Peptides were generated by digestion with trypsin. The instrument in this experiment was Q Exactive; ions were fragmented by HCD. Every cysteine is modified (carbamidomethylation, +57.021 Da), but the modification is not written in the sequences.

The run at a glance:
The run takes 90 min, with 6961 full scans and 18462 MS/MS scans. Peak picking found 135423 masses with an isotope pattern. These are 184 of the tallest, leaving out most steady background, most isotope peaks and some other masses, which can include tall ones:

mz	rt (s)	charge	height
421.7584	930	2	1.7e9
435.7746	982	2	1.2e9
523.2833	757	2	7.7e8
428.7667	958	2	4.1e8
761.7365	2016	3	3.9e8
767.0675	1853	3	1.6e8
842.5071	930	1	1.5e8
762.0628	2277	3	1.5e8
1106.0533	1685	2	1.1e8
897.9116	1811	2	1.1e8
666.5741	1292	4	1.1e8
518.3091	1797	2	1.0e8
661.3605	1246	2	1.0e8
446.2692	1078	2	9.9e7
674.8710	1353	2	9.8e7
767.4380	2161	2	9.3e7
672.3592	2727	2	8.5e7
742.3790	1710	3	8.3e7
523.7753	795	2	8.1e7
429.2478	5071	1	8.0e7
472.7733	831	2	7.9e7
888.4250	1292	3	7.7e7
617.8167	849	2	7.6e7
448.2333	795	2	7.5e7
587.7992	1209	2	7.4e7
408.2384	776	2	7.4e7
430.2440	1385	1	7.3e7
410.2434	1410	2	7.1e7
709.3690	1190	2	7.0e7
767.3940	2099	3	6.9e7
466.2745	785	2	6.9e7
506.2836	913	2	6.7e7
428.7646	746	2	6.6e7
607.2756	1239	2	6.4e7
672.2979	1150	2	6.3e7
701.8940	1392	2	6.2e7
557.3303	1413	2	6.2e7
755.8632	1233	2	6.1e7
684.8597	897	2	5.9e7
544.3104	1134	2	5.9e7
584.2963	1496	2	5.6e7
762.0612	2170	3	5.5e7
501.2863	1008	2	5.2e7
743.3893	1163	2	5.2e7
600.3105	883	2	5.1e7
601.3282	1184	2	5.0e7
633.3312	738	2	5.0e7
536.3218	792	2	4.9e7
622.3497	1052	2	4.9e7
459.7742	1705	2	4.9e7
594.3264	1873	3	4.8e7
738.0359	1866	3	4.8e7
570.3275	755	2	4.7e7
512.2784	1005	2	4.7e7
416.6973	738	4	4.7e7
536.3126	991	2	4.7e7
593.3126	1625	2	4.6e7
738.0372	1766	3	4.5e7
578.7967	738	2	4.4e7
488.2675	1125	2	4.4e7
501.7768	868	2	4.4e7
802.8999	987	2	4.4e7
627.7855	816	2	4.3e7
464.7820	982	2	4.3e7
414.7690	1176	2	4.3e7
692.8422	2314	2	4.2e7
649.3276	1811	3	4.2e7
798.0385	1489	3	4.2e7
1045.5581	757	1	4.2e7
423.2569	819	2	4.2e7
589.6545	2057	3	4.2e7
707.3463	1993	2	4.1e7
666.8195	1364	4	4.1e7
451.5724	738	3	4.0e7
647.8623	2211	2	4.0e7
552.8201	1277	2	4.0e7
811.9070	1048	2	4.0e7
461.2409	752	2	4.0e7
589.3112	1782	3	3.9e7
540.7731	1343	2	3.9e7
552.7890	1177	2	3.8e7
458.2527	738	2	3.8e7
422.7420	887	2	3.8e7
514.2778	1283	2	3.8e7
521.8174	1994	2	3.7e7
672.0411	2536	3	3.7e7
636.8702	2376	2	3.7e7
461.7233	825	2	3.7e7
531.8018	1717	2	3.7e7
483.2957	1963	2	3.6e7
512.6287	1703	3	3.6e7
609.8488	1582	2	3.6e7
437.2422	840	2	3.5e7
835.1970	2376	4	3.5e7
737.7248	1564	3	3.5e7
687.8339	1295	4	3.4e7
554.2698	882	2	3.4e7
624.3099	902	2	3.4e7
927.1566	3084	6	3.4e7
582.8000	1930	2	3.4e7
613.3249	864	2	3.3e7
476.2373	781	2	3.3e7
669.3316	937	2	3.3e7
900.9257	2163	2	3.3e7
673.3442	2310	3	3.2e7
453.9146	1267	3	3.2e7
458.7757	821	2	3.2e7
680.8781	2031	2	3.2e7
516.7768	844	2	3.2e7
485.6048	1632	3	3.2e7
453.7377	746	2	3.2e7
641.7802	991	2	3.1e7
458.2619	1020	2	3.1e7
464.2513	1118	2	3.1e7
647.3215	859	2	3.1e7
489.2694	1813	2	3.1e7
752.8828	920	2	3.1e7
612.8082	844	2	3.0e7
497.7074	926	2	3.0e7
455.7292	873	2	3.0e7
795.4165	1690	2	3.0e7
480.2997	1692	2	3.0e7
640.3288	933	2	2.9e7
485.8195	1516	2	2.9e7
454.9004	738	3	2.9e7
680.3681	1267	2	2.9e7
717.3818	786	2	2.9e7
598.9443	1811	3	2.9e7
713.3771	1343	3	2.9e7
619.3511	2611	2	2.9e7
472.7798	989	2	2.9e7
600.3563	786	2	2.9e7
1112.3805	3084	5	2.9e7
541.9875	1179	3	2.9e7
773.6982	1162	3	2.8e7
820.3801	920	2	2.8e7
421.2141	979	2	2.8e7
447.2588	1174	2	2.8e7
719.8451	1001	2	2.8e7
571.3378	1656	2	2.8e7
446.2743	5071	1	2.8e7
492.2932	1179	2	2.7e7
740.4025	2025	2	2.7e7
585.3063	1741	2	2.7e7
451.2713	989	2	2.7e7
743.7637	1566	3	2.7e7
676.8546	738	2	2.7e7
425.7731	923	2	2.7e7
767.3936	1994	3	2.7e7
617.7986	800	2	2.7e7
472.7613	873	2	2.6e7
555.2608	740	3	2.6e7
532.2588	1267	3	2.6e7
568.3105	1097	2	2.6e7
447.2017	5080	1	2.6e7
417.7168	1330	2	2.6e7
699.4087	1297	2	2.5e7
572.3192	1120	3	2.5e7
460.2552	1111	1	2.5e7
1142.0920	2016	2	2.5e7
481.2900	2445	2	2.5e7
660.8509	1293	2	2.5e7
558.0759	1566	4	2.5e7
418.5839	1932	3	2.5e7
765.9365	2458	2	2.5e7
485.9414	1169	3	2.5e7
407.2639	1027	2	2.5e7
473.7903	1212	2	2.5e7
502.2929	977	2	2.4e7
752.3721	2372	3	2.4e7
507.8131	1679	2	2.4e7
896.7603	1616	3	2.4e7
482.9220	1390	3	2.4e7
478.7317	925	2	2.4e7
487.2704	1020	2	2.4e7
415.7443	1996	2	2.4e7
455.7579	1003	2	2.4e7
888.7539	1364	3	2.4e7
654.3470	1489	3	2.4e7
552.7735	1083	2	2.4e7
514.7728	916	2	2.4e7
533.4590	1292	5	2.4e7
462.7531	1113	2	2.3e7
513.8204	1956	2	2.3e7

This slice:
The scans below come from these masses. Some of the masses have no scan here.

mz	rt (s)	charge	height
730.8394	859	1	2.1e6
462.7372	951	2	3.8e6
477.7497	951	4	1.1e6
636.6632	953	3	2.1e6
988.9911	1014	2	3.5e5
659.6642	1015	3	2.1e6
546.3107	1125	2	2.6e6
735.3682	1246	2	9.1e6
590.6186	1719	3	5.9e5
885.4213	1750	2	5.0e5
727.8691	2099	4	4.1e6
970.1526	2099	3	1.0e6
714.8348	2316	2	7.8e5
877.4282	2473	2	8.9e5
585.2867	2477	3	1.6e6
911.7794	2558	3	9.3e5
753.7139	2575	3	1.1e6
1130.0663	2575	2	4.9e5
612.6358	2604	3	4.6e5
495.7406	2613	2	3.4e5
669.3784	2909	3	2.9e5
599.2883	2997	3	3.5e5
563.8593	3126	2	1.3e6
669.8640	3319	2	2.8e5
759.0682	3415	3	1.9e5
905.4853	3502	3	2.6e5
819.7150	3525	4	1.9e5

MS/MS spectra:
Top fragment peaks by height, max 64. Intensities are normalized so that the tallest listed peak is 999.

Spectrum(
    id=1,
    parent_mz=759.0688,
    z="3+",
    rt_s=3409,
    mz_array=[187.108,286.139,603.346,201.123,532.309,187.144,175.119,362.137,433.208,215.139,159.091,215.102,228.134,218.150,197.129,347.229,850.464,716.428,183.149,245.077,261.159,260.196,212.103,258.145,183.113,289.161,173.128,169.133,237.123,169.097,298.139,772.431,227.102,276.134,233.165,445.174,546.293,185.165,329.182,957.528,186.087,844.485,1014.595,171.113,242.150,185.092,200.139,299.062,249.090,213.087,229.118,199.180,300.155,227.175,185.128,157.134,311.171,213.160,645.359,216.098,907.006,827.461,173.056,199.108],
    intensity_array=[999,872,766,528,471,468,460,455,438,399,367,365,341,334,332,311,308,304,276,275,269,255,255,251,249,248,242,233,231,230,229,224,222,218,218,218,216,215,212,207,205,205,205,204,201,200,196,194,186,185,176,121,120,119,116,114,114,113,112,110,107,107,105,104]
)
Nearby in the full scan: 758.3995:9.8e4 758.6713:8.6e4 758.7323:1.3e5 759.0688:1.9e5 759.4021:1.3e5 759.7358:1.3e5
Putative IDs:
#1 DGLFLVQTYSGTFQLAGQSLK with an M+2 precursor, high, 98%
Ion assignments: 173.056 b_2; 242.150 internal-LAG; 258.145 a_3; 260.196 y_2; 286.139 b_3; 311.171 internal-VQT-18; 329.182 internal-VQT; 347.229 y_3; 433.208 b_4; 532.309 y_5; 546.293 b_5; 603.346 y_6; 645.359 b_6; 716.428 y_7; 827.461 y_8-17; 844.485 y_8

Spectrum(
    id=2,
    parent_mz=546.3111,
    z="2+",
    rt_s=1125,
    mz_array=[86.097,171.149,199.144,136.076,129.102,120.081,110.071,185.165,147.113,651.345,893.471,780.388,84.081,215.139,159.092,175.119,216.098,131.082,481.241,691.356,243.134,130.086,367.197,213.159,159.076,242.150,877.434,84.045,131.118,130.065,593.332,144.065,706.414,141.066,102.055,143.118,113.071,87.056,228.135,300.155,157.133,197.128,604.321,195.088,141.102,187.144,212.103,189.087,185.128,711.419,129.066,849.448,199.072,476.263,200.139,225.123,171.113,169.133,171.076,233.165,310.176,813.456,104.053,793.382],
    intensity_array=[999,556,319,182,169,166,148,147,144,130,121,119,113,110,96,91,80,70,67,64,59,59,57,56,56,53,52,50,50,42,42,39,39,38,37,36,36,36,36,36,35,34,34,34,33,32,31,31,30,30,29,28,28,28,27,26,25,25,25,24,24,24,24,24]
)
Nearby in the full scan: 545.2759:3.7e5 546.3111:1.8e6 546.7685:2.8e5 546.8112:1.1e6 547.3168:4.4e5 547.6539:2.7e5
Putative IDs:
#1 ASAGVIMITTK, fairly high, 90%
Ion assignments: 84.081 K-17 immonium; 86.097 L/I immonium; 104.053 M immonium; 129.102 y_1-18; 130.086 y_1-17; 131.082 a_2; 141.066 b_2-18; 147.113 y_1; 159.076 b_2; 212.103 b_3-18; 216.098 internal-SAG; 228.135 internal-AGV; 593.332 y_5; 706.414 y_6

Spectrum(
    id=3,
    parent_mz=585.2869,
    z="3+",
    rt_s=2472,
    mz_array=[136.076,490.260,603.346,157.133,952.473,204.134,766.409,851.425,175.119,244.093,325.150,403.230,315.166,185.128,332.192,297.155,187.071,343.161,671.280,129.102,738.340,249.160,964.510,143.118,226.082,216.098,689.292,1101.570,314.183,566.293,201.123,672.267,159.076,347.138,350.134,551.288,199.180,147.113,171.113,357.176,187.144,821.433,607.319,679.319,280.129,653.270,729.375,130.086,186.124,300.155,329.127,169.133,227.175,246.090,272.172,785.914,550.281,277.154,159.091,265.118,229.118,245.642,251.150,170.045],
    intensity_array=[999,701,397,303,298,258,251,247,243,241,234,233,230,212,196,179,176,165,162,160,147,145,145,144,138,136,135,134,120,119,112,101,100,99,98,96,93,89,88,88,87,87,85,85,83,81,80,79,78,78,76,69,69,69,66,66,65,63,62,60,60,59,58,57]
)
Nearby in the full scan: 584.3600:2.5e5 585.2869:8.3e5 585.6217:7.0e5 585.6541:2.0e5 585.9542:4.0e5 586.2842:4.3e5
Putative IDs:
#1 ENVMNTLGEYLSAQGK, high, 99%
Ion assignments: 129.102 y_1-18; 130.086 y_1-17; 136.076 Y immonium; 143.118 internal-LG-28; 147.113 y_1; 159.076 internal-SA; 171.113 internal-LG; 186.124 y_2-18; 187.071 internal-GE; 201.123 internal-LS; 204.134 y_2; 216.098 a_2; 226.082 b_2-18; 244.093 b_2; 246.090 internal-MN; 249.160 internal-YL-28; 277.154 internal-YL; 300.155 internal-LGE; 314.183 y_3-18; 315.166 a_3; 325.150 b_3-18; 329.127 internal-MNT-18; 332.192 y_3; 343.161 b_3; 347.138 internal-MNT; 350.134 internal-GEY; 403.230 y_4; 490.260 y_5; 603.346 y_6; 671.280 b_6-18; 672.267 b_6-17; 689.292 b_6; 766.409 y_7; 952.473 y_9

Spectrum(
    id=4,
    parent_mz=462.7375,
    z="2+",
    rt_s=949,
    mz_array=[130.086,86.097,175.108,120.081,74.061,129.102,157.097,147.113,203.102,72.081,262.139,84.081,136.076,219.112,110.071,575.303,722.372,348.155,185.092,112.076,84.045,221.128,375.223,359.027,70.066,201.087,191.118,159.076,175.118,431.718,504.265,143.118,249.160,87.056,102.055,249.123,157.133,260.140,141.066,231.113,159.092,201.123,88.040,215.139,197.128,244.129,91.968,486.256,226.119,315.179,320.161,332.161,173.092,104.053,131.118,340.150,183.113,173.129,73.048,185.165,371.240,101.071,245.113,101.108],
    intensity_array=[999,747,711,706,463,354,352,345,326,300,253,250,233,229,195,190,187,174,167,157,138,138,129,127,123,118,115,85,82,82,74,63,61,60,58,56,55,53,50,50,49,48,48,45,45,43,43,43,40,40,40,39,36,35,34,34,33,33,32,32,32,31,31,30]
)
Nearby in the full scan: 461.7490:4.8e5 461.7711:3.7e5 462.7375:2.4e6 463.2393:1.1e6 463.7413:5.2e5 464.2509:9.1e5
Putative IDs:
#1 TTFAELDK, fairly high, 95%
Ion assignments: 74.061 a_1; 84.045 E-18 immonium; 84.081 K-17 immonium; 86.097 L/I immonium; 88.040 D immonium; 101.108 K immonium; 102.055 E immonium; 120.081 F immonium; 129.102 y_1-18; 130.086 y_1-17; 147.113 y_1; 173.092 internal-AE-28; 175.108 a_2; 185.092 b_2-18; 191.118 internal-FA-28; 201.087 internal-AE; 203.102 b_2; 219.112 internal-FA; 221.128 internal-TF-28; 231.113 internal-TF-18; 244.129 y_2-18; 245.113 y_2-17; 249.123 internal-TF; 262.139 y_2; 320.161 internal-TFA; 332.161 b_3-18; 348.155 internal-FAE; 375.223 y_3; 486.256 y_4-18; 504.265 y_4; 575.303 y_5; 722.372 y_6

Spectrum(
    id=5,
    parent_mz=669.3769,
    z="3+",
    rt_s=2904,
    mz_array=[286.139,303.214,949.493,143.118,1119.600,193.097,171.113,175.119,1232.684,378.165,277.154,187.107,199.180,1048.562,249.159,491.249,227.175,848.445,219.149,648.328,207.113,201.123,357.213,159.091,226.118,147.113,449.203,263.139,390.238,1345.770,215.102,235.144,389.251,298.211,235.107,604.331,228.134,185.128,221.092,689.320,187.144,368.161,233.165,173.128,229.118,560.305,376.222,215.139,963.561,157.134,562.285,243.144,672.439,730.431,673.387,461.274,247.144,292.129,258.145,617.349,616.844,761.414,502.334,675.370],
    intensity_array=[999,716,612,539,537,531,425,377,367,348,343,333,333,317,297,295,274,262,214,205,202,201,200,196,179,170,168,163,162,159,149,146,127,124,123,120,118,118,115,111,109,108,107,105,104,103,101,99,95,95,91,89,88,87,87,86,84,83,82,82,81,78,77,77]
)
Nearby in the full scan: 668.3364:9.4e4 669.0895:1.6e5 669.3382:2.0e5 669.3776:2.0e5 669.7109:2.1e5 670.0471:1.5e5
Putative IDs:
#1 VADVYIVIAITSITEDKR, fairly high, 90%
#2 VADVYIIVAITSITEDKR, very low, 10%
Ion assignments for the first candidate: 143.118 a_2; 171.113 b_2; 175.119 y_1; 258.145 a_3; 286.139 b_3; 298.211 internal-IAI; 303.214 y_2; 376.222 internal-VYI; 378.165 internal-DVY; 449.203 internal-ADVY; 491.249 internal-DVYI; 648.328 y_5; 673.387 y_12^2+; 761.414 y_6; 848.445 y_7; 949.493 y_8; 1345.770 y_12
Likely also present: GYFVMSDKWFDSFVYQAVINKK [z=4] - 147.113 y_1; 221.092 b_2; 368.161 b_3; 389.251 y_3; 502.334 y_4; 672.439 y_6; 963.561 y_8

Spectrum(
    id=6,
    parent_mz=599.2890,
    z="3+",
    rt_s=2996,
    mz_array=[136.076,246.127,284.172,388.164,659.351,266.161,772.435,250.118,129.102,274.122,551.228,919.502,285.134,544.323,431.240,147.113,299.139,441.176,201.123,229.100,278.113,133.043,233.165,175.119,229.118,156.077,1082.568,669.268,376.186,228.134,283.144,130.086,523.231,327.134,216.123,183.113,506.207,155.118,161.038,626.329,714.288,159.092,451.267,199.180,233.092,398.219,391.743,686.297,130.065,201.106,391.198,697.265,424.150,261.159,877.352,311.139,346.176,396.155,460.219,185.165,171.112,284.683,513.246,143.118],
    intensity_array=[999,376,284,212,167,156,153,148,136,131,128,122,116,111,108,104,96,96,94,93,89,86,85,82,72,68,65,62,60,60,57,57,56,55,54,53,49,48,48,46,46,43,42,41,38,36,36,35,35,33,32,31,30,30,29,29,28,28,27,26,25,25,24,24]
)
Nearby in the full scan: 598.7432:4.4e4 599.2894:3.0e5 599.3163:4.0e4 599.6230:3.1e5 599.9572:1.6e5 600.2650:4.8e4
Putative IDs:
#1 CLNYYYFLDLFHK, high, 99%
Ion assignments: 129.102 y_1-18; 130.086 y_1-17; 133.043 a_1; 136.076 Y immonium; 147.113 y_1; 201.123 internal-LD-28; 216.123 y_3^2+; 228.134 internal-LN; 229.118 internal-LD; 233.165 internal-FL-28; 246.127 a_2; 250.118 internal-NY-28; 261.159 internal-FL; 266.161 y_2-18; 274.122 b_2; 278.113 internal-NY; 283.144 internal-YF-28; 284.172 y_2; 285.134 internal-FH; 299.139 internal-YY-28; 311.139 internal-YF; 327.134 internal-YY; 376.186 internal-FLD; 388.164 b_3; 391.198 internal-LNY; 398.219 internal-LFH; 431.240 y_3; 441.176 internal-NYY; 513.246 internal-DLFH; 523.231 a_4; 544.323 y_4; 551.228 b_4; 659.351 y_5; 686.297 a_5; 697.265 b_5-17; 714.288 b_5; 772.435 y_6; 877.352 b_6; 919.502 y_7; 1082.568 y_8

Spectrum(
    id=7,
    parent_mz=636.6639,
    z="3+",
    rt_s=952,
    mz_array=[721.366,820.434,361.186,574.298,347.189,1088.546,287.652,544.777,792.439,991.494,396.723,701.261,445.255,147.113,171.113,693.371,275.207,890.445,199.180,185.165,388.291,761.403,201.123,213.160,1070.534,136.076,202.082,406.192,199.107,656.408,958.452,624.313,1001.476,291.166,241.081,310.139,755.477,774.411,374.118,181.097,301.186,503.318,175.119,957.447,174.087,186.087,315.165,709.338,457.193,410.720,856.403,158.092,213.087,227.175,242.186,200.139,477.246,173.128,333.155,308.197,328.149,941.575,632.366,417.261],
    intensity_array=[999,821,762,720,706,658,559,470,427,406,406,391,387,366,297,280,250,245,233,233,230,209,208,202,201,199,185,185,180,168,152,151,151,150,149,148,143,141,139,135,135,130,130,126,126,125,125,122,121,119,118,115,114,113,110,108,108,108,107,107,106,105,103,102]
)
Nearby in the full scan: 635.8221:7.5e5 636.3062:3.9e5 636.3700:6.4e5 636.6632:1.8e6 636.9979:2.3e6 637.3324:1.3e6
Putative IDs:
#1 PPLHEFVPTEEEDIKK, high, 99%
Ion assignments: 147.113 y_1; 171.113 internal-PT-28; 181.097 internal-PT-18; 199.107 internal-PT; 242.186 internal-IK; 275.207 y_2; 287.652 b_5^2+; 308.197 b_3; 310.139 internal-PTE-18; 328.149 internal-PTE; 361.186 b_6^2+; 374.118 internal-EED; 388.291 y_3; 410.720 b_7^2+; 417.261 a_4; 445.255 b_4; 457.193 internal-PTEE; 477.246 internal-PLHE; 503.318 y_4; 544.777 y_9^2+; 574.298 b_5; 624.313 internal-PLHEF; 632.366 y_5; 693.371 a_6; 701.261 internal-PTEEED; 721.366 b_6; 761.403 y_6; 792.439 a_7; 820.434 b_7; 890.445 y_7; 991.494 y_8; 1070.534 y_9-18; 1088.546 y_9

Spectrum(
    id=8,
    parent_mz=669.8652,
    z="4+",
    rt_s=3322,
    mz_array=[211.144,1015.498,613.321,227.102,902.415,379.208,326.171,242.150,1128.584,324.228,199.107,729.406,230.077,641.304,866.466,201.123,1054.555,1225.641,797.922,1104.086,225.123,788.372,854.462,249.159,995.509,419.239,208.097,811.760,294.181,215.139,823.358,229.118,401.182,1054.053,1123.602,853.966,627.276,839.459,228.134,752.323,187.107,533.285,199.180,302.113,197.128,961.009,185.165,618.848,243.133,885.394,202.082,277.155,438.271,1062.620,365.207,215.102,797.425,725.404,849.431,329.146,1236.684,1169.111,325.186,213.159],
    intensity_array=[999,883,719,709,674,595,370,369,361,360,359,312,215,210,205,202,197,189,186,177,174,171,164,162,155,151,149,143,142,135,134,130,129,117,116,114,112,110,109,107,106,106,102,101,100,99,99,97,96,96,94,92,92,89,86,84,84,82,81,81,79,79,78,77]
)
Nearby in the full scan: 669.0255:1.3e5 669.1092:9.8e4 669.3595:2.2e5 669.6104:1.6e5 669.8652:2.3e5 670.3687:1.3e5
Putative IDs:
#1 LQPEVWDVLEEVIKEHPVMLNR with an M+3 precursor, fairly high, 90%
Ion assignments: 225.123 b_2-17; 242.150 b_2; 365.207 y_6^2+; 533.285 y_4; 618.848 y_10^2+; 729.406 y_6; 797.425 y_13^2+; 797.922 y_13^2+ isotope; 849.431 y_7-17; 853.966 y_14^2+; 854.462 y_14^2+ isotope; 866.466 y_7; 961.009 y_16^2+; 995.509 y_8; 1054.053 y_17^2+; 1054.555 y_17^2+ isotope; 1123.602 y_9; 1236.684 y_10

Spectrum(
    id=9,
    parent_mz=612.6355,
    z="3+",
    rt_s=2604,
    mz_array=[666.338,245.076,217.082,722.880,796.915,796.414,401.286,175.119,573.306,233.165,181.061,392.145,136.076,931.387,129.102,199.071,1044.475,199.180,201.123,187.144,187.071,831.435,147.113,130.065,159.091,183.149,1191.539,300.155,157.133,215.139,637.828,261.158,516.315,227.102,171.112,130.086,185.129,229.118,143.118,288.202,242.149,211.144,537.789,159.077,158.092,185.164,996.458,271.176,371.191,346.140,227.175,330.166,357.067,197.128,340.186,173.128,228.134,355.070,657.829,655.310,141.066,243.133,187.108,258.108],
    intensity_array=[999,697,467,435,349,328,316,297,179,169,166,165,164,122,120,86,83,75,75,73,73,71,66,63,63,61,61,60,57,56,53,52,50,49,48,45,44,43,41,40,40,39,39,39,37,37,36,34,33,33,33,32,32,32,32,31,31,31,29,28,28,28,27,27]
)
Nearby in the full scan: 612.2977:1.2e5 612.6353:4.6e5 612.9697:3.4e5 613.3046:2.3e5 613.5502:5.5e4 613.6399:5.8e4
Putative IDs:
#1 DEFIGEASRWEDLIR, high, 99%
Ion assignments: 141.066 internal-AS-18; 143.118 internal-IG-28; 158.092 y_1-17; 159.077 internal-AS; 159.091 W immonium; 171.112 internal-IG; 175.119 y_1; 187.071 internal-GE; 199.180 internal-LI-28; 201.123 internal-DL-28; 217.082 a_2; 227.175 internal-LI; 229.118 internal-DL; 233.165 internal-FI-28; 245.076 b_2; 258.108 internal-GEA; 261.158 internal-FI; 271.176 y_2-17; 288.202 y_2; 300.155 internal-IGE; 371.191 internal-IGEA; 392.145 b_3; 401.286 y_3; 516.315 y_4; 537.789 y_8^2+; 573.306 y_9^2+; 637.828 y_10^2+; 657.829 y_11-17^2+; 666.338 y_11^2+; 722.880 y_12^2+; 796.414 y_13^2+; 796.915 y_13^2+ isotope; 831.435 y_6; 1191.539 b_10

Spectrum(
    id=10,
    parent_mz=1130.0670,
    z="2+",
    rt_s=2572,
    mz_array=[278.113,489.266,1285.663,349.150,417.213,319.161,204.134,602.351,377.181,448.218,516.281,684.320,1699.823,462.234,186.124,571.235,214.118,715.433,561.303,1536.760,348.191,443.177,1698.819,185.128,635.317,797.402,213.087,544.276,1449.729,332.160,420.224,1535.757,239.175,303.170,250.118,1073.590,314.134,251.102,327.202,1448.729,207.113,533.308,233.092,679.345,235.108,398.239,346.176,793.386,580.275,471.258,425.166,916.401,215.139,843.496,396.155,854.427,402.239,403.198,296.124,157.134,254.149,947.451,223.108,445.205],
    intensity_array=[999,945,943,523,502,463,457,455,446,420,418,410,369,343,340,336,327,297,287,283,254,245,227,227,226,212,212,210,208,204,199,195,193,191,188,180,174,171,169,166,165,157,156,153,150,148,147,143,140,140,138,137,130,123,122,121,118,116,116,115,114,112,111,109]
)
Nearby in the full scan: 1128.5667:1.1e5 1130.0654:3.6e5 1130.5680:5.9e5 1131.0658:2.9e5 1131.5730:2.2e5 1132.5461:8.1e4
Putative IDs:
#1 LAYNVYSYPDTEQLIGLDGK, high, 99%
Ion assignments: 157.134 a_2; 185.128 b_2; 186.124 y_2-18; 204.134 y_2; 296.124 internal-PDT-18; 314.134 internal-PDT; 319.161 y_3; 348.191 b_3; 349.150 internal-AYN; 377.181 internal-YNV; 443.177 internal-PDTE; 445.205 b_4-17; 448.218 internal-AYNV; 462.234 b_4; 471.258 y_5-18; 489.266 y_5; 533.308 a_5; 544.276 b_5-17; 561.303 b_5; 571.235 internal-PDTEQ; 602.351 y_6; 684.320 internal-PDTEQL; 715.433 y_7; 793.386 b_7-18; 843.496 y_8; 1073.590 y_10; 1285.663 y_12; 1448.729 y_13; 1449.729 y_13 isotope; 1535.757 y_14; 1536.760 y_14 isotope; 1698.819 y_15; 1699.823 y_15 isotope

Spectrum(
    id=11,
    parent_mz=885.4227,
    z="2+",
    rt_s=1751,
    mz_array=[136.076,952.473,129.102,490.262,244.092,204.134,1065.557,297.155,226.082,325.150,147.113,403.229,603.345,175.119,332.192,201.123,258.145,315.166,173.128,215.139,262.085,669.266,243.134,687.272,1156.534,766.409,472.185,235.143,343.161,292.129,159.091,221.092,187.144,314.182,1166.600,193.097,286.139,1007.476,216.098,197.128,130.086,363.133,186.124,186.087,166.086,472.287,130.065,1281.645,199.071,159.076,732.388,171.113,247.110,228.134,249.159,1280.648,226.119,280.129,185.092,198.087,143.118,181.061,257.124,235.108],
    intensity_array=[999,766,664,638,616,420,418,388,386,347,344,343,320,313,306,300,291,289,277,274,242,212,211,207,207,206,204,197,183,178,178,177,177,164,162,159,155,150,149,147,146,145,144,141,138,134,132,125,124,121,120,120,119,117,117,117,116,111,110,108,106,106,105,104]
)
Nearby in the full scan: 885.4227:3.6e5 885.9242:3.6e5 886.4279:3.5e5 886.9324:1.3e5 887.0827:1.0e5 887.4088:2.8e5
Against scan 3, this peptide measures about 15.99 Da heavier. Shared peaks include that scan's y_1, y_2, y_3, y_4, y_5, y_6, y_7 and y_9.
Putative IDs:
#1 ENVM[Oxidation]NTLGEYLSAQGK, high, 99%
Ion assignments: 129.102 y_1-18; 130.086 y_1-17; 136.076 Y immonium; 143.118 internal-LG-28; 147.113 y_1; 159.076 internal-SA; 171.113 internal-LG; 173.128 internal-LS-28; 186.087 internal-QG; 186.124 y_2-18; 187.144 internal-TL-28; 197.128 internal-TL-18; 201.123 internal-LS; 204.134 y_2; 215.139 internal-TL; 216.098 a_2; 226.082 b_2-18; 244.092 b_2; 247.110 internal-VM[Oxidation]; 257.124 internal-AQG; 262.085 internal-M[Oxidation]N; 314.182 y_3-18; 315.166 a_3; 325.150 b_3-18; 332.192 y_3; 343.161 b_3; 363.133 internal-M[Oxidation]NT; 403.229 y_4; 472.185 b_4-18; 490.262 y_5; 603.345 y_6; 687.272 b_6-18; 766.409 y_7; 952.473 y_9; 1065.557 y_10; 1166.600 y_11; 1280.648 y_12; 1281.645 y_12 isotope

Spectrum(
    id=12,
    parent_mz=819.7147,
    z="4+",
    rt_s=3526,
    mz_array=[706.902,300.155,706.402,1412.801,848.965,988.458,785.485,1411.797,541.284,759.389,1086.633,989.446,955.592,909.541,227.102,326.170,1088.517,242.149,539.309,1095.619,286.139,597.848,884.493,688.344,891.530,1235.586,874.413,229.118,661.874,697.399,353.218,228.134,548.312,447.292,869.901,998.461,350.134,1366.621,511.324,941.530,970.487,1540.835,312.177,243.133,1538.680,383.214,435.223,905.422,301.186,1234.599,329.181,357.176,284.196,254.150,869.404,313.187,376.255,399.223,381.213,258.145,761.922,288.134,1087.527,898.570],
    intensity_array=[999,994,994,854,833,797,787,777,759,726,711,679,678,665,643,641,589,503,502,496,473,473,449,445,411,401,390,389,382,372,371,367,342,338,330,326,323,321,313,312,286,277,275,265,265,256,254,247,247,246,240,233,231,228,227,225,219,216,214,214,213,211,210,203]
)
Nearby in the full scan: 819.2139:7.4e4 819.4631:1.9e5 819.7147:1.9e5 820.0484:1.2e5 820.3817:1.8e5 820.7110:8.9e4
Putative IDs:
#1 ELGVKPLATWVAGALAGVEPEVMGLGPIAATKK with an M+2 precursor, high, 99%
Ion assignments: 227.102 internal-EP; 228.134 internal-VAG; 229.118 internal-VE; 242.149 internal-GAL; 243.133 b_2; 286.139 internal-GVE; 288.134 internal-TW; 300.155 b_3; 301.186 internal-ATK; 313.187 internal-AGAL; 326.170 internal-VEP; 353.218 internal-PIAA; 357.176 internal-AGVE; 376.255 y_3; 381.213 b_4-18; 399.223 b_4; 447.292 y_4; 539.309 b_10-18^2+; 548.312 b_10^2+; 597.848 b_11^2+; 661.874 b_13^2+; 697.399 b_14^2+; 706.402 y_14^2+; 706.902 y_14^2+ isotope; 761.922 y_15-18^2+; 785.485 y_8; 848.965 y_17^2+; 884.493 y_18^2+; 891.530 b_9-18; 898.570 y_9; 909.541 b_9; 955.592 y_10; 1086.633 y_11; 1095.619 b_10; 1411.797 y_14; 1412.801 y_14 isotope; 1540.835 y_15

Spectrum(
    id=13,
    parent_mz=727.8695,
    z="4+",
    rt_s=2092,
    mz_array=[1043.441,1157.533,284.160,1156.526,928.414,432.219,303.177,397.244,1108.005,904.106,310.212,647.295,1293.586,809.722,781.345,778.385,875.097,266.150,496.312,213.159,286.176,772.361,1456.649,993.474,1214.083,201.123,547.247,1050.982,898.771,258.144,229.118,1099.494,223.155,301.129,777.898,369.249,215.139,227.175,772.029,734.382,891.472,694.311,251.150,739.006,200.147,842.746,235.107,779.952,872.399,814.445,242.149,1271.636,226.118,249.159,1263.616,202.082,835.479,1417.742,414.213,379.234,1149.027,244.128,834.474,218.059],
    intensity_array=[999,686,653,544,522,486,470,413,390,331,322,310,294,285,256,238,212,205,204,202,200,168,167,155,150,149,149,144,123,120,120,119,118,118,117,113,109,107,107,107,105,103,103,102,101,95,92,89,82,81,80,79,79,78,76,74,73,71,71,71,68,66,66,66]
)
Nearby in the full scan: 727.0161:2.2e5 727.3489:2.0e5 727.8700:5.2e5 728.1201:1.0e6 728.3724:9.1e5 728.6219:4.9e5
Putative IDs:
#1 VVSPVLVNDKNSSLYHIDFSFDEQR, high, 99%
Ion assignments: 201.123 internal-SL; 202.082 internal-NS; 213.159 internal-VL; 223.155 internal-HI-28; 229.118 internal-ID; 235.107 internal-FS; 244.128 internal-DK; 251.150 internal-HI; 266.150 internal-VSP-18; 284.160 internal-VSP; 286.176 b_3; 301.129 internal-YH; 303.177 y_2; 310.212 internal-PVL; 397.244 internal-SPVL; 414.213 y_3-18; 432.219 y_3; 547.247 y_4; 647.295 y_10^2+; 694.311 y_5; 739.006 y_18^3+; 772.029 y_19^3+; 772.361 y_19^3+ isotope; 781.345 y_6; 809.722 y_20^3+; 842.746 y_21^3+; 872.399 y_14^2+; 875.097 y_22^3+; 904.106 y_23^3+; 928.414 y_7; 993.474 y_16^2+; 1043.441 y_8; 1050.982 y_17^2+; 1099.494 y_18-17^2+; 1108.005 y_18^2+; 1149.027 y_19-17^2+; 1156.526 y_9; 1157.533 y_19^2+; 1214.083 y_20^2+; 1263.616 y_21^2+; 1293.586 y_10; 1456.649 y_11

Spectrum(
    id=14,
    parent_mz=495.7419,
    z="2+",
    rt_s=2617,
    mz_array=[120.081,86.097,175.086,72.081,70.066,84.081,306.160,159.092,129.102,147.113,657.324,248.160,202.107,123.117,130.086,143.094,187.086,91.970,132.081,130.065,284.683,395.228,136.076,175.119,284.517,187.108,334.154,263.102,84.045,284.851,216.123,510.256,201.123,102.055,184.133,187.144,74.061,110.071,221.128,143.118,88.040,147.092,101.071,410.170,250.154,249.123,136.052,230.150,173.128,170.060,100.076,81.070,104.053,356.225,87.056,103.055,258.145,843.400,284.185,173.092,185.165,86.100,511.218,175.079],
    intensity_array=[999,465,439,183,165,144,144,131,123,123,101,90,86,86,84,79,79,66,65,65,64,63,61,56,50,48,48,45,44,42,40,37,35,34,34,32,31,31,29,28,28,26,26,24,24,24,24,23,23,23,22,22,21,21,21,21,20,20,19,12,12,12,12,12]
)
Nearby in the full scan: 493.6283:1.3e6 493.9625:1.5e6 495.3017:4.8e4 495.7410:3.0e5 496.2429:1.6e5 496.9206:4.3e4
Putative IDs:
#1 FWFDFTK, high, 99%
Ion assignments: 74.061 T immonium; 84.081 K-17 immonium; 88.040 D immonium; 120.081 F immonium; 129.102 y_1-18; 130.086 y_1-17; 147.113 y_1; 159.092 W immonium; 230.150 y_2-18; 248.160 y_2; 306.160 a_2; 334.154 b_2; 395.228 y_3; 410.170 internal-FDF; 510.256 y_4; 511.218 internal-FDFT; 657.324 y_5; 843.400 y_6

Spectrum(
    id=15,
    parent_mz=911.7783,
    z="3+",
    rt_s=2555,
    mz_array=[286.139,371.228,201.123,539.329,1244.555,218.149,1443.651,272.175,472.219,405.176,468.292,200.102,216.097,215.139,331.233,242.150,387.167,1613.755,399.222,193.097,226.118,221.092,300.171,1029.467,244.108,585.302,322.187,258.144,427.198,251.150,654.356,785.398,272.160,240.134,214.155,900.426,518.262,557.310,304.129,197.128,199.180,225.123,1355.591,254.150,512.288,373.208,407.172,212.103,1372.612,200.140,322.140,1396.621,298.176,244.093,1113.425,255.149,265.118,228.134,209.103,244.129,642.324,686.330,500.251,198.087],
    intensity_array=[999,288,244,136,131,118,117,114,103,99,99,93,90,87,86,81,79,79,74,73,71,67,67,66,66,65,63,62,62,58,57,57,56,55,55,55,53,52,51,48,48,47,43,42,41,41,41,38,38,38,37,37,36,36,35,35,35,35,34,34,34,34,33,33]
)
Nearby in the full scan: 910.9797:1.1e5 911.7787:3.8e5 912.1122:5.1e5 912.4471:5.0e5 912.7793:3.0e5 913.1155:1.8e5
Putative IDs:
#1 LGDIWGFTTIGIAQSQ[Deamidated]EEMDAHLAK with an M+1 precursor, very low, 35%
#2 LGDIWGFTTIGIAQ[Deamidated]SQEEMDAHLAK with an M+1 precursor, very low, 30%
#3 LGDIWGFTTIGIAQSQEEMDAHLAK with an M+2 precursor, very low, 25%
Ion assignments for the first candidate: 200.140 y_2-18; 201.123 y_2-17; 218.149 y_2; 242.150 internal-GIA; 254.150 internal-TIG-18; 258.144 a_3; 272.160 internal-TIG; 286.139 b_3; 322.187 internal-AHL; 331.233 y_3; 371.228 a_4; 373.208 internal-TTIG; 399.222 b_4; 468.292 y_4; 472.219 internal-GDIW; 539.329 y_5; 557.310 a_5; 585.302 b_5; 642.324 b_6; 654.356 y_6; 785.398 y_7

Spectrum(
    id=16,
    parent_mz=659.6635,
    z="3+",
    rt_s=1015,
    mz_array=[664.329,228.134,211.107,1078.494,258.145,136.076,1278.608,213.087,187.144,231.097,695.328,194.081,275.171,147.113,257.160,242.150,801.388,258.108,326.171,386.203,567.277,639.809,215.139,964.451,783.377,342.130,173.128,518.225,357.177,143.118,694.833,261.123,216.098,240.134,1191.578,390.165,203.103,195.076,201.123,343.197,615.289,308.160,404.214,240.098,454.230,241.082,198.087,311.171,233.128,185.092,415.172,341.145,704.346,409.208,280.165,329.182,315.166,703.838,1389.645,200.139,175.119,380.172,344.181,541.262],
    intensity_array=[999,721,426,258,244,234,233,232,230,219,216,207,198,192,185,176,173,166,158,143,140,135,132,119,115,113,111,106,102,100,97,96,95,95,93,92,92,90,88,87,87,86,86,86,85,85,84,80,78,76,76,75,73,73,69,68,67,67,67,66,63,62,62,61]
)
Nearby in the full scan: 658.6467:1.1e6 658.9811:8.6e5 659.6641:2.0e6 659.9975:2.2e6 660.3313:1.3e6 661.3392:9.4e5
Putative IDs:
#1 VQETLQSINYHPYEQK, high, 99%
Ion assignments: 136.076 Y immonium; 147.113 y_1; 173.128 internal-SI-28; 187.144 internal-TL-28; 198.087 internal-QS-18; 200.139 a_2; 201.123 internal-SI; 203.103 internal-ET-28; 211.107 b_2-17; 213.087 internal-ET-18; 215.139 internal-TL; 216.098 internal-QS; 228.134 b_2; 231.097 internal-ET; 233.128 internal-PY-28; 240.098 internal-QE-18; 242.150 internal-LQ; 257.160 y_2-18; 258.108 internal-QE; 258.145 y_2-17; 261.123 internal-PY; 275.171 y_2; 315.166 internal-SIN; 326.171 internal-ETL-18; 329.182 a_3; 343.197 internal-TLQ; 344.181 internal-ETL; 357.177 b_3; 386.203 y_3-18; 390.165 internal-PYE; 404.214 y_3; 415.172 internal-NYH; 518.225 internal-PYEQ; 567.277 y_4; 639.809 y_10^2+; 664.329 y_5; 694.833 y_11-18^2+; 695.328 y_11-17^2+; 703.838 y_11^2+; 704.346 y_11^2+ isotope; 783.377 y_6-18; 801.388 y_6; 964.451 y_7; 1078.494 y_8; 1191.578 y_9; 1278.608 y_10; 1389.645 y_11-17

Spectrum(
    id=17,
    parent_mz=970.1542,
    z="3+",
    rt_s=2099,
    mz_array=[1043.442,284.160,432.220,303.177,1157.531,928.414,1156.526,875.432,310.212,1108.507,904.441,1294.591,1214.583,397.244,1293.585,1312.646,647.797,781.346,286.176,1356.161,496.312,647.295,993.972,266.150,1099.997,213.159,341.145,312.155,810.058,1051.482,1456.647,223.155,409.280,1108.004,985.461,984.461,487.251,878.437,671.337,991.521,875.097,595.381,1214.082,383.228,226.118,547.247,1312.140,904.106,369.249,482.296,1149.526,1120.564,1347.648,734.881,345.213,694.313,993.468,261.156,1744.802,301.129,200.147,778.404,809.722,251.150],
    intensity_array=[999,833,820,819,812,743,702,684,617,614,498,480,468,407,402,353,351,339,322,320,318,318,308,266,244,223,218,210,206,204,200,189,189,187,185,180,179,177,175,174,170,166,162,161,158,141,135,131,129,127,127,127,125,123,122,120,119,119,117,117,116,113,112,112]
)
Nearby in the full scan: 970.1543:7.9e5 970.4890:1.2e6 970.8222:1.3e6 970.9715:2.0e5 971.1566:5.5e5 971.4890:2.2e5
The same neutral mass as scan 13, in a different charge state and at about the same time. The peaks in common include that scan's y_10^2+, y_11, y_16^2+, y_18^2+, y_19^2+, y_20^2+, y_22^3+ and y_23^3+.
Putative IDs:
#1 VVSPVLVNDKNSSLYHIDFSFDEQR, high, 99%
Ion assignments: 213.159 internal-VL; 223.155 internal-HI-28; 251.150 internal-HI; 266.150 internal-VSP-18; 284.160 internal-VSP; 286.176 b_3; 301.129 internal-YH; 303.177 y_2; 310.212 internal-PVL; 383.228 b_4; 397.244 internal-SPVL; 409.280 internal-PVLV; 432.220 y_3; 482.296 b_5; 547.247 y_4; 595.381 b_6; 647.295 y_10^2+; 647.797 y_10^2+ isotope; 694.313 y_5; 781.346 y_6; 875.097 y_22^3+; 904.106 y_23^3+; 928.414 y_7; 984.461 y_16-18^2+; 993.468 y_16^2+; 1043.442 y_8; 1108.004 y_18^2+; 1156.526 y_9; 1157.531 y_19^2+; 1214.082 y_20^2+; 1293.585 y_10; 1294.591 y_10 isotope; 1312.140 y_22^2+; 1312.646 y_22^2+ isotope; 1456.647 y_11

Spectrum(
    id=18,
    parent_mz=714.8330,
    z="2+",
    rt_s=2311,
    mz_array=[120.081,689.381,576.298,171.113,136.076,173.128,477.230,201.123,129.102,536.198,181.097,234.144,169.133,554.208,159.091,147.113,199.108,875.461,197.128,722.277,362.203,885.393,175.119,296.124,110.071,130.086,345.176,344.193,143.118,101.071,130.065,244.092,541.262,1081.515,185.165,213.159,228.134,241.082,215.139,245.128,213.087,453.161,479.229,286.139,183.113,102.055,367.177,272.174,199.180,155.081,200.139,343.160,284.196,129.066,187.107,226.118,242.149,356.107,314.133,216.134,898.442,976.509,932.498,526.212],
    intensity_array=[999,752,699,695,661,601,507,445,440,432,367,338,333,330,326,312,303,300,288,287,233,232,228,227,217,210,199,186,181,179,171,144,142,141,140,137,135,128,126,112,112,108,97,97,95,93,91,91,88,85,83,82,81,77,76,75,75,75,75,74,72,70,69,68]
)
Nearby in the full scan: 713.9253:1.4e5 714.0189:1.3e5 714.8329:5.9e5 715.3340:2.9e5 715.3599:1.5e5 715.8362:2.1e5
Putative IDs:
#1 [Gln->pyro-Glu]-QEDPTWIVDQSK, fairly high, 90%
Ion assignments: 101.071 Q immonium; 102.055 E immonium; 129.102 y_1-18; 130.086 y_1-17; 147.113 y_1; 159.091 W immonium; 213.087 a_2; 216.134 y_2-18; 234.144 y_2; 241.082 b_2; 296.124 internal-DPT-18; 314.133 internal-DPT; 343.160 internal-VDQ; 344.193 y_3-18; 345.176 y_3-17; 356.107 b_3; 362.203 y_3; 453.161 b_4; 477.230 y_4; 526.212 a_5; 536.198 b_5-18; 554.208 b_5; 576.298 y_5; 689.381 y_6; 722.277 b_6-18; 875.461 y_7; 976.509 y_8

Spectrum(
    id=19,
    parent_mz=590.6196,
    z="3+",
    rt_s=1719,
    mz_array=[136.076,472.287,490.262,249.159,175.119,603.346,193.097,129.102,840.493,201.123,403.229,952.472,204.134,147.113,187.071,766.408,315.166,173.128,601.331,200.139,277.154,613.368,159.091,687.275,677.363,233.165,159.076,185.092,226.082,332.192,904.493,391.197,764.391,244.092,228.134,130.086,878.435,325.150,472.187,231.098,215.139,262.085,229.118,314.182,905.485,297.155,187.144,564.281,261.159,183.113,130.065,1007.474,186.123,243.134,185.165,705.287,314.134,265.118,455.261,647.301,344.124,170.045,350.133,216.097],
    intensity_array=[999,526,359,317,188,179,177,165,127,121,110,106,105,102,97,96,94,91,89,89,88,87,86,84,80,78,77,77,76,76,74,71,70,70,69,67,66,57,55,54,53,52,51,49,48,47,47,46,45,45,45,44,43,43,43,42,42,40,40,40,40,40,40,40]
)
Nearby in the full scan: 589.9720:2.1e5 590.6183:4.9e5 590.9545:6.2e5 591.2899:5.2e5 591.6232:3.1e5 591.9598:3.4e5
The same neutral mass as scan 11, at another charge. The peaks in common include that scan's y_1, y_2, y_3, y_4, y_5, y_6, y_7 and y_9.
Putative IDs:
#1 ENVM[Oxidation]NTLGEYLSAQGK, high, 99%
Ion assignments: 129.102 y_1-18; 130.086 y_1-17; 136.076 Y immonium; 147.113 y_1; 159.076 internal-SA; 173.128 internal-LS-28; 183.113 internal-LS-18; 186.123 y_2-18; 187.071 internal-GE; 187.144 internal-TL-28; 201.123 internal-LS; 204.134 y_2; 215.139 internal-TL; 216.097 a_2; 226.082 b_2-18; 244.092 b_2; 249.159 internal-YL-28; 262.085 internal-M[Oxidation]N; 277.154 internal-YL; 314.182 y_3-18; 315.166 a_3; 325.150 b_3-18; 332.192 y_3; 350.133 internal-GEY; 403.229 y_4; 472.187 b_4-18; 490.262 y_5; 603.346 y_6; 687.275 b_6-18; 705.287 b_6; 766.408 y_7; 952.472 y_9

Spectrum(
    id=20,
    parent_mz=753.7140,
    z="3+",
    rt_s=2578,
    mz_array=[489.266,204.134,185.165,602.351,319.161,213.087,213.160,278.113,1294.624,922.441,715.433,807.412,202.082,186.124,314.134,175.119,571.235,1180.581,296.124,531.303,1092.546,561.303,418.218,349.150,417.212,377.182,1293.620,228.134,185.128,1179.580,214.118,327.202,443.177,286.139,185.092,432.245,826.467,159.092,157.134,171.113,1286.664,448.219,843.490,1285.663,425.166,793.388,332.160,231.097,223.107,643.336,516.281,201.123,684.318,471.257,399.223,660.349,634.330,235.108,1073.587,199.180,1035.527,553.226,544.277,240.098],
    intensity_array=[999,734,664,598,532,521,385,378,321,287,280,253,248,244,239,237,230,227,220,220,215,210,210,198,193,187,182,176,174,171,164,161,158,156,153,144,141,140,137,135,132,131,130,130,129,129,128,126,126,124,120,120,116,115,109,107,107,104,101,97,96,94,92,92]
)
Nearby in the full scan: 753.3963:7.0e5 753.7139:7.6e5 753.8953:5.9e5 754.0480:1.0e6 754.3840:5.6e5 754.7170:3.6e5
The same neutral mass as scan 10, at another charge and at about the same time. Shared peaks include that scan's y_2, y_3, y_5, y_6, y_7, y_8, y_10 and y_12.
Putative IDs:
#1 LAYNVYSYPDTEQLIGLDGK, high, 99%
Ion assignments: 157.134 a_2; 185.128 b_2; 186.124 y_2-18; 204.134 y_2; 286.139 internal-GLD; 296.124 internal-PDT-18; 314.134 internal-PDT; 319.161 y_3; 349.150 internal-AYN; 377.182 internal-YNV; 399.223 internal-IGLD; 432.245 y_4; 443.177 internal-PDTE; 448.219 internal-AYNV; 471.257 y_5-18; 489.266 y_5; 544.277 b_5-17; 561.303 b_5; 571.235 internal-PDTEQ; 602.351 y_6; 634.330 y_12-18^2+; 643.336 y_12^2+; 684.318 internal-PDTEQL; 715.433 y_7; 793.388 b_7-18; 826.467 y_8-17; 843.490 y_8; 1073.587 y_10; 1285.663 y_12; 1286.664 y_12 isotope
Likely also present: VLNSGLDFELGWR [z=2] - 175.119 y_1; 213.160 b_2; 327.202 b_3; 418.218 y_3; 531.303 y_4; 660.349 y_5; 807.412 y_6; 922.441 y_7; 1035.527 y_8; 1092.546 y_9; 1179.580 y_10; 1293.620 y_11

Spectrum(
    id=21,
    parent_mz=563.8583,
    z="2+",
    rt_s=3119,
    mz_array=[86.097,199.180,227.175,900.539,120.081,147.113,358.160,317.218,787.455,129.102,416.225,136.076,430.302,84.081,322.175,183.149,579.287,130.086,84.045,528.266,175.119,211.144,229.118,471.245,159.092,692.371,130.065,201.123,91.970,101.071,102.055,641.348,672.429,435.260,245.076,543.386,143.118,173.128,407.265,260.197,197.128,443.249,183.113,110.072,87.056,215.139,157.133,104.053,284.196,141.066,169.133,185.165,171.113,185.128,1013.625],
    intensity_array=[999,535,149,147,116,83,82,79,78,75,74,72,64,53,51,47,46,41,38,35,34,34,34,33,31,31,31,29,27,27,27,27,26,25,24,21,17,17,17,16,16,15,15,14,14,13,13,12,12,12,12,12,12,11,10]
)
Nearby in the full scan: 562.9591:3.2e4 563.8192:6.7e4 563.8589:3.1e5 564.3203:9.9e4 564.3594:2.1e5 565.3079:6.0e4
Putative IDs:
#1 LILDEILGIK, high, 99%
Ion assignments: 84.045 E-18 immonium; 84.081 K-17 immonium; 86.097 L/I immonium; 102.055 E immonium; 129.102 y_1-18; 130.086 y_1-17; 143.118 internal-LG-28; 147.113 y_1; 171.113 internal-LG; 199.180 a_2; 201.123 internal-LD-28; 227.175 b_2; 229.118 internal-LD; 245.076 internal-DE; 260.197 y_2; 284.196 internal-ILG; 317.218 y_3; 358.160 internal-LDE; 430.302 y_4; 471.245 internal-ILDE; 543.386 y_5; 672.429 y_6; 787.455 y_7; 900.539 y_8; 1013.625 y_9

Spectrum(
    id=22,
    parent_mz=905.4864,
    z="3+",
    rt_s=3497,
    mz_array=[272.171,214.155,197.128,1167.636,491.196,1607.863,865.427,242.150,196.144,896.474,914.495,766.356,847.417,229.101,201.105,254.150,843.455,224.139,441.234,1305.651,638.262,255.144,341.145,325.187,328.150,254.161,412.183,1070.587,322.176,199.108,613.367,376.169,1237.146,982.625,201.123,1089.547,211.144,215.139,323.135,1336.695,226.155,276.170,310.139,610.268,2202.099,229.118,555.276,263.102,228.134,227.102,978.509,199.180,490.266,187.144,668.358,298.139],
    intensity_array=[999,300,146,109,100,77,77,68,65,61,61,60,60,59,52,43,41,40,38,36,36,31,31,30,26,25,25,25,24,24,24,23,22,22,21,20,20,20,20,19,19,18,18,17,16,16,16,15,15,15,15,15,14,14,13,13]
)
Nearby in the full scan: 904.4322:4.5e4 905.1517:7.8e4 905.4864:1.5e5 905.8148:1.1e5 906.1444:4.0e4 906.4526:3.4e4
Putative IDs:
#1 QIPMFDFKVPTELPGVATEILDPR with an M+1 precursor, fairly high, 90%
Ion assignments: 197.128 internal-VP; 199.108 internal-PT; 201.105 internal-PM-28; 201.123 internal-LD-28; 211.144 internal-IP; 214.155 a_2; 224.139 b_2-18; 228.134 internal-GVA; 229.101 internal-PM; 229.118 internal-LD; 242.150 b_2; 254.150 internal-PGV; 254.161 y_2-18; 255.144 y_2-17; 263.102 internal-FD; 272.171 y_2; 276.170 internal-FK; 310.139 internal-PTE-18; 322.176 b_3-17; 325.187 internal-PGVA; 328.150 internal-PTE; 376.169 internal-PMF; 441.234 internal-PTEL; 490.266 internal-DFKV; 491.196 internal-PMFD; 555.276 internal-PGVATE; 613.367 y_5; 638.262 internal-PMFDF; 766.356 internal-PMFDFK; 843.455 y_7; 914.495 y_8; 1070.587 y_10; 1089.547 b_9-17; 1167.636 y_11; 1607.863 y_15

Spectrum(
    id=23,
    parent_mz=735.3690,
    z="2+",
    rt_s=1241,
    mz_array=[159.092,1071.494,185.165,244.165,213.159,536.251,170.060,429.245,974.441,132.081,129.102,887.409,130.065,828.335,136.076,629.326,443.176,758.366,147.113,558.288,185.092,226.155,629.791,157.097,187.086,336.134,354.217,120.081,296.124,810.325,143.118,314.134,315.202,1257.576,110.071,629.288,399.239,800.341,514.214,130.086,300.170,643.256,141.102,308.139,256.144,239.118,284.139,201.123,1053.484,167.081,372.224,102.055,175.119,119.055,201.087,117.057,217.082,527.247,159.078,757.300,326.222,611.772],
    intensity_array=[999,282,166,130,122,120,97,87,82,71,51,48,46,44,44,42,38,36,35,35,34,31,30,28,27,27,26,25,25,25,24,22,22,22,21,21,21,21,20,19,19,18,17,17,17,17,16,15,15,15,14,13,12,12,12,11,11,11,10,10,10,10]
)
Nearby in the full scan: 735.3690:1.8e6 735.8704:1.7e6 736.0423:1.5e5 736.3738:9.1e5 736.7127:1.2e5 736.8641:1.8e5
Putative IDs:
#1 VLWPSEEAEGGAPK, high, 99%
Ion assignments: 102.055 E immonium; 129.102 y_1-18; 130.086 y_1-17; 147.113 y_1; 157.097 internal-PS-28; 159.092 W immonium; 167.081 internal-PS-18; 185.092 internal-PS; 185.165 a_2; 201.087 internal-EA; 213.159 b_2; 217.082 internal-SE; 226.155 y_2-18; 244.165 y_2; 256.144 internal-WP-28; 284.139 internal-WP; 296.124 internal-PSE-18; 300.170 internal-LW; 314.134 internal-PSE; 315.202 y_3; 372.224 y_4; 399.239 b_3; 429.245 y_5; 443.176 internal-PSEE; 514.214 internal-PSEEA; 527.247 y_11-18^2+; 536.251 y_11^2+; 558.288 y_6; 629.288 y_12^2+; 629.326 y_7; 629.791 y_12^2+ isotope; 643.256 internal-PSEEAE; 758.366 y_8; 887.409 y_9; 974.441 y_10; 1053.484 y_11-18; 1071.494 y_11; 1257.576 y_12

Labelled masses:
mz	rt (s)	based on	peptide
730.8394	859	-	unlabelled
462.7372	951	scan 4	TTFAELDK
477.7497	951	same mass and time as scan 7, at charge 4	PPLHEFVPTEEEDIKK
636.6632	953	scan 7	PPLHEFVPTEEEDIKK
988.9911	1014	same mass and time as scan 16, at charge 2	VQETLQSINYHPYEQK
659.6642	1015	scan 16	VQETLQSINYHPYEQK
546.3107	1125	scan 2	ASAGVIMITTK
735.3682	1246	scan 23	VLWPSEEAEGGAPK
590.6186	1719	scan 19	ENVM[Oxidation]NTLGEYLSAQGK
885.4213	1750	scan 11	ENVM[Oxidation]NTLGEYLSAQGK
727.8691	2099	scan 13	VVSPVLVNDKNSSLYHIDFSFDEQR
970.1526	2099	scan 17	VVSPVLVNDKNSSLYHIDFSFDEQR
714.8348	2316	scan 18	[Gln->pyro-Glu]-QEDPTWIVDQSK
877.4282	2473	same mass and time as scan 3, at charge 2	ENVMNTLGEYLSAQGK
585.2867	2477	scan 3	ENVMNTLGEYLSAQGK
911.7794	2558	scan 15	LGDIWGFTTIGIAQSQ[Deamidated]EEMDAHLAK with an M+1 precursor (uncertain)
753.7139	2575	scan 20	LAYNVYSYPDTEQLIGLDGK
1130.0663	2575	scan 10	LAYNVYSYPDTEQLIGLDGK
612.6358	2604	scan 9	DEFIGEASRWEDLIR
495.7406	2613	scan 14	FWFDFTK
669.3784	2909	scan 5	VADVYIVIAITSITEDKR
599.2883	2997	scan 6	CLNYYYFLDLFHK
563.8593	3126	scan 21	LILDEILGIK
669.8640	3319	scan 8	LQPEVWDVLEEVIKEHPVMLNR with an M+3 precursor
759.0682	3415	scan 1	DGLFLVQTYSGTFQLAGQSLK with an M+2 precursor
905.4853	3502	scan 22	QIPMFDFKVPTELPGVATEILDPR with an M+1 precursor
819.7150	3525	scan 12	ELGVKPLATWVAGALAGVEPEVMGLGPIAATKK with an M+2 precursor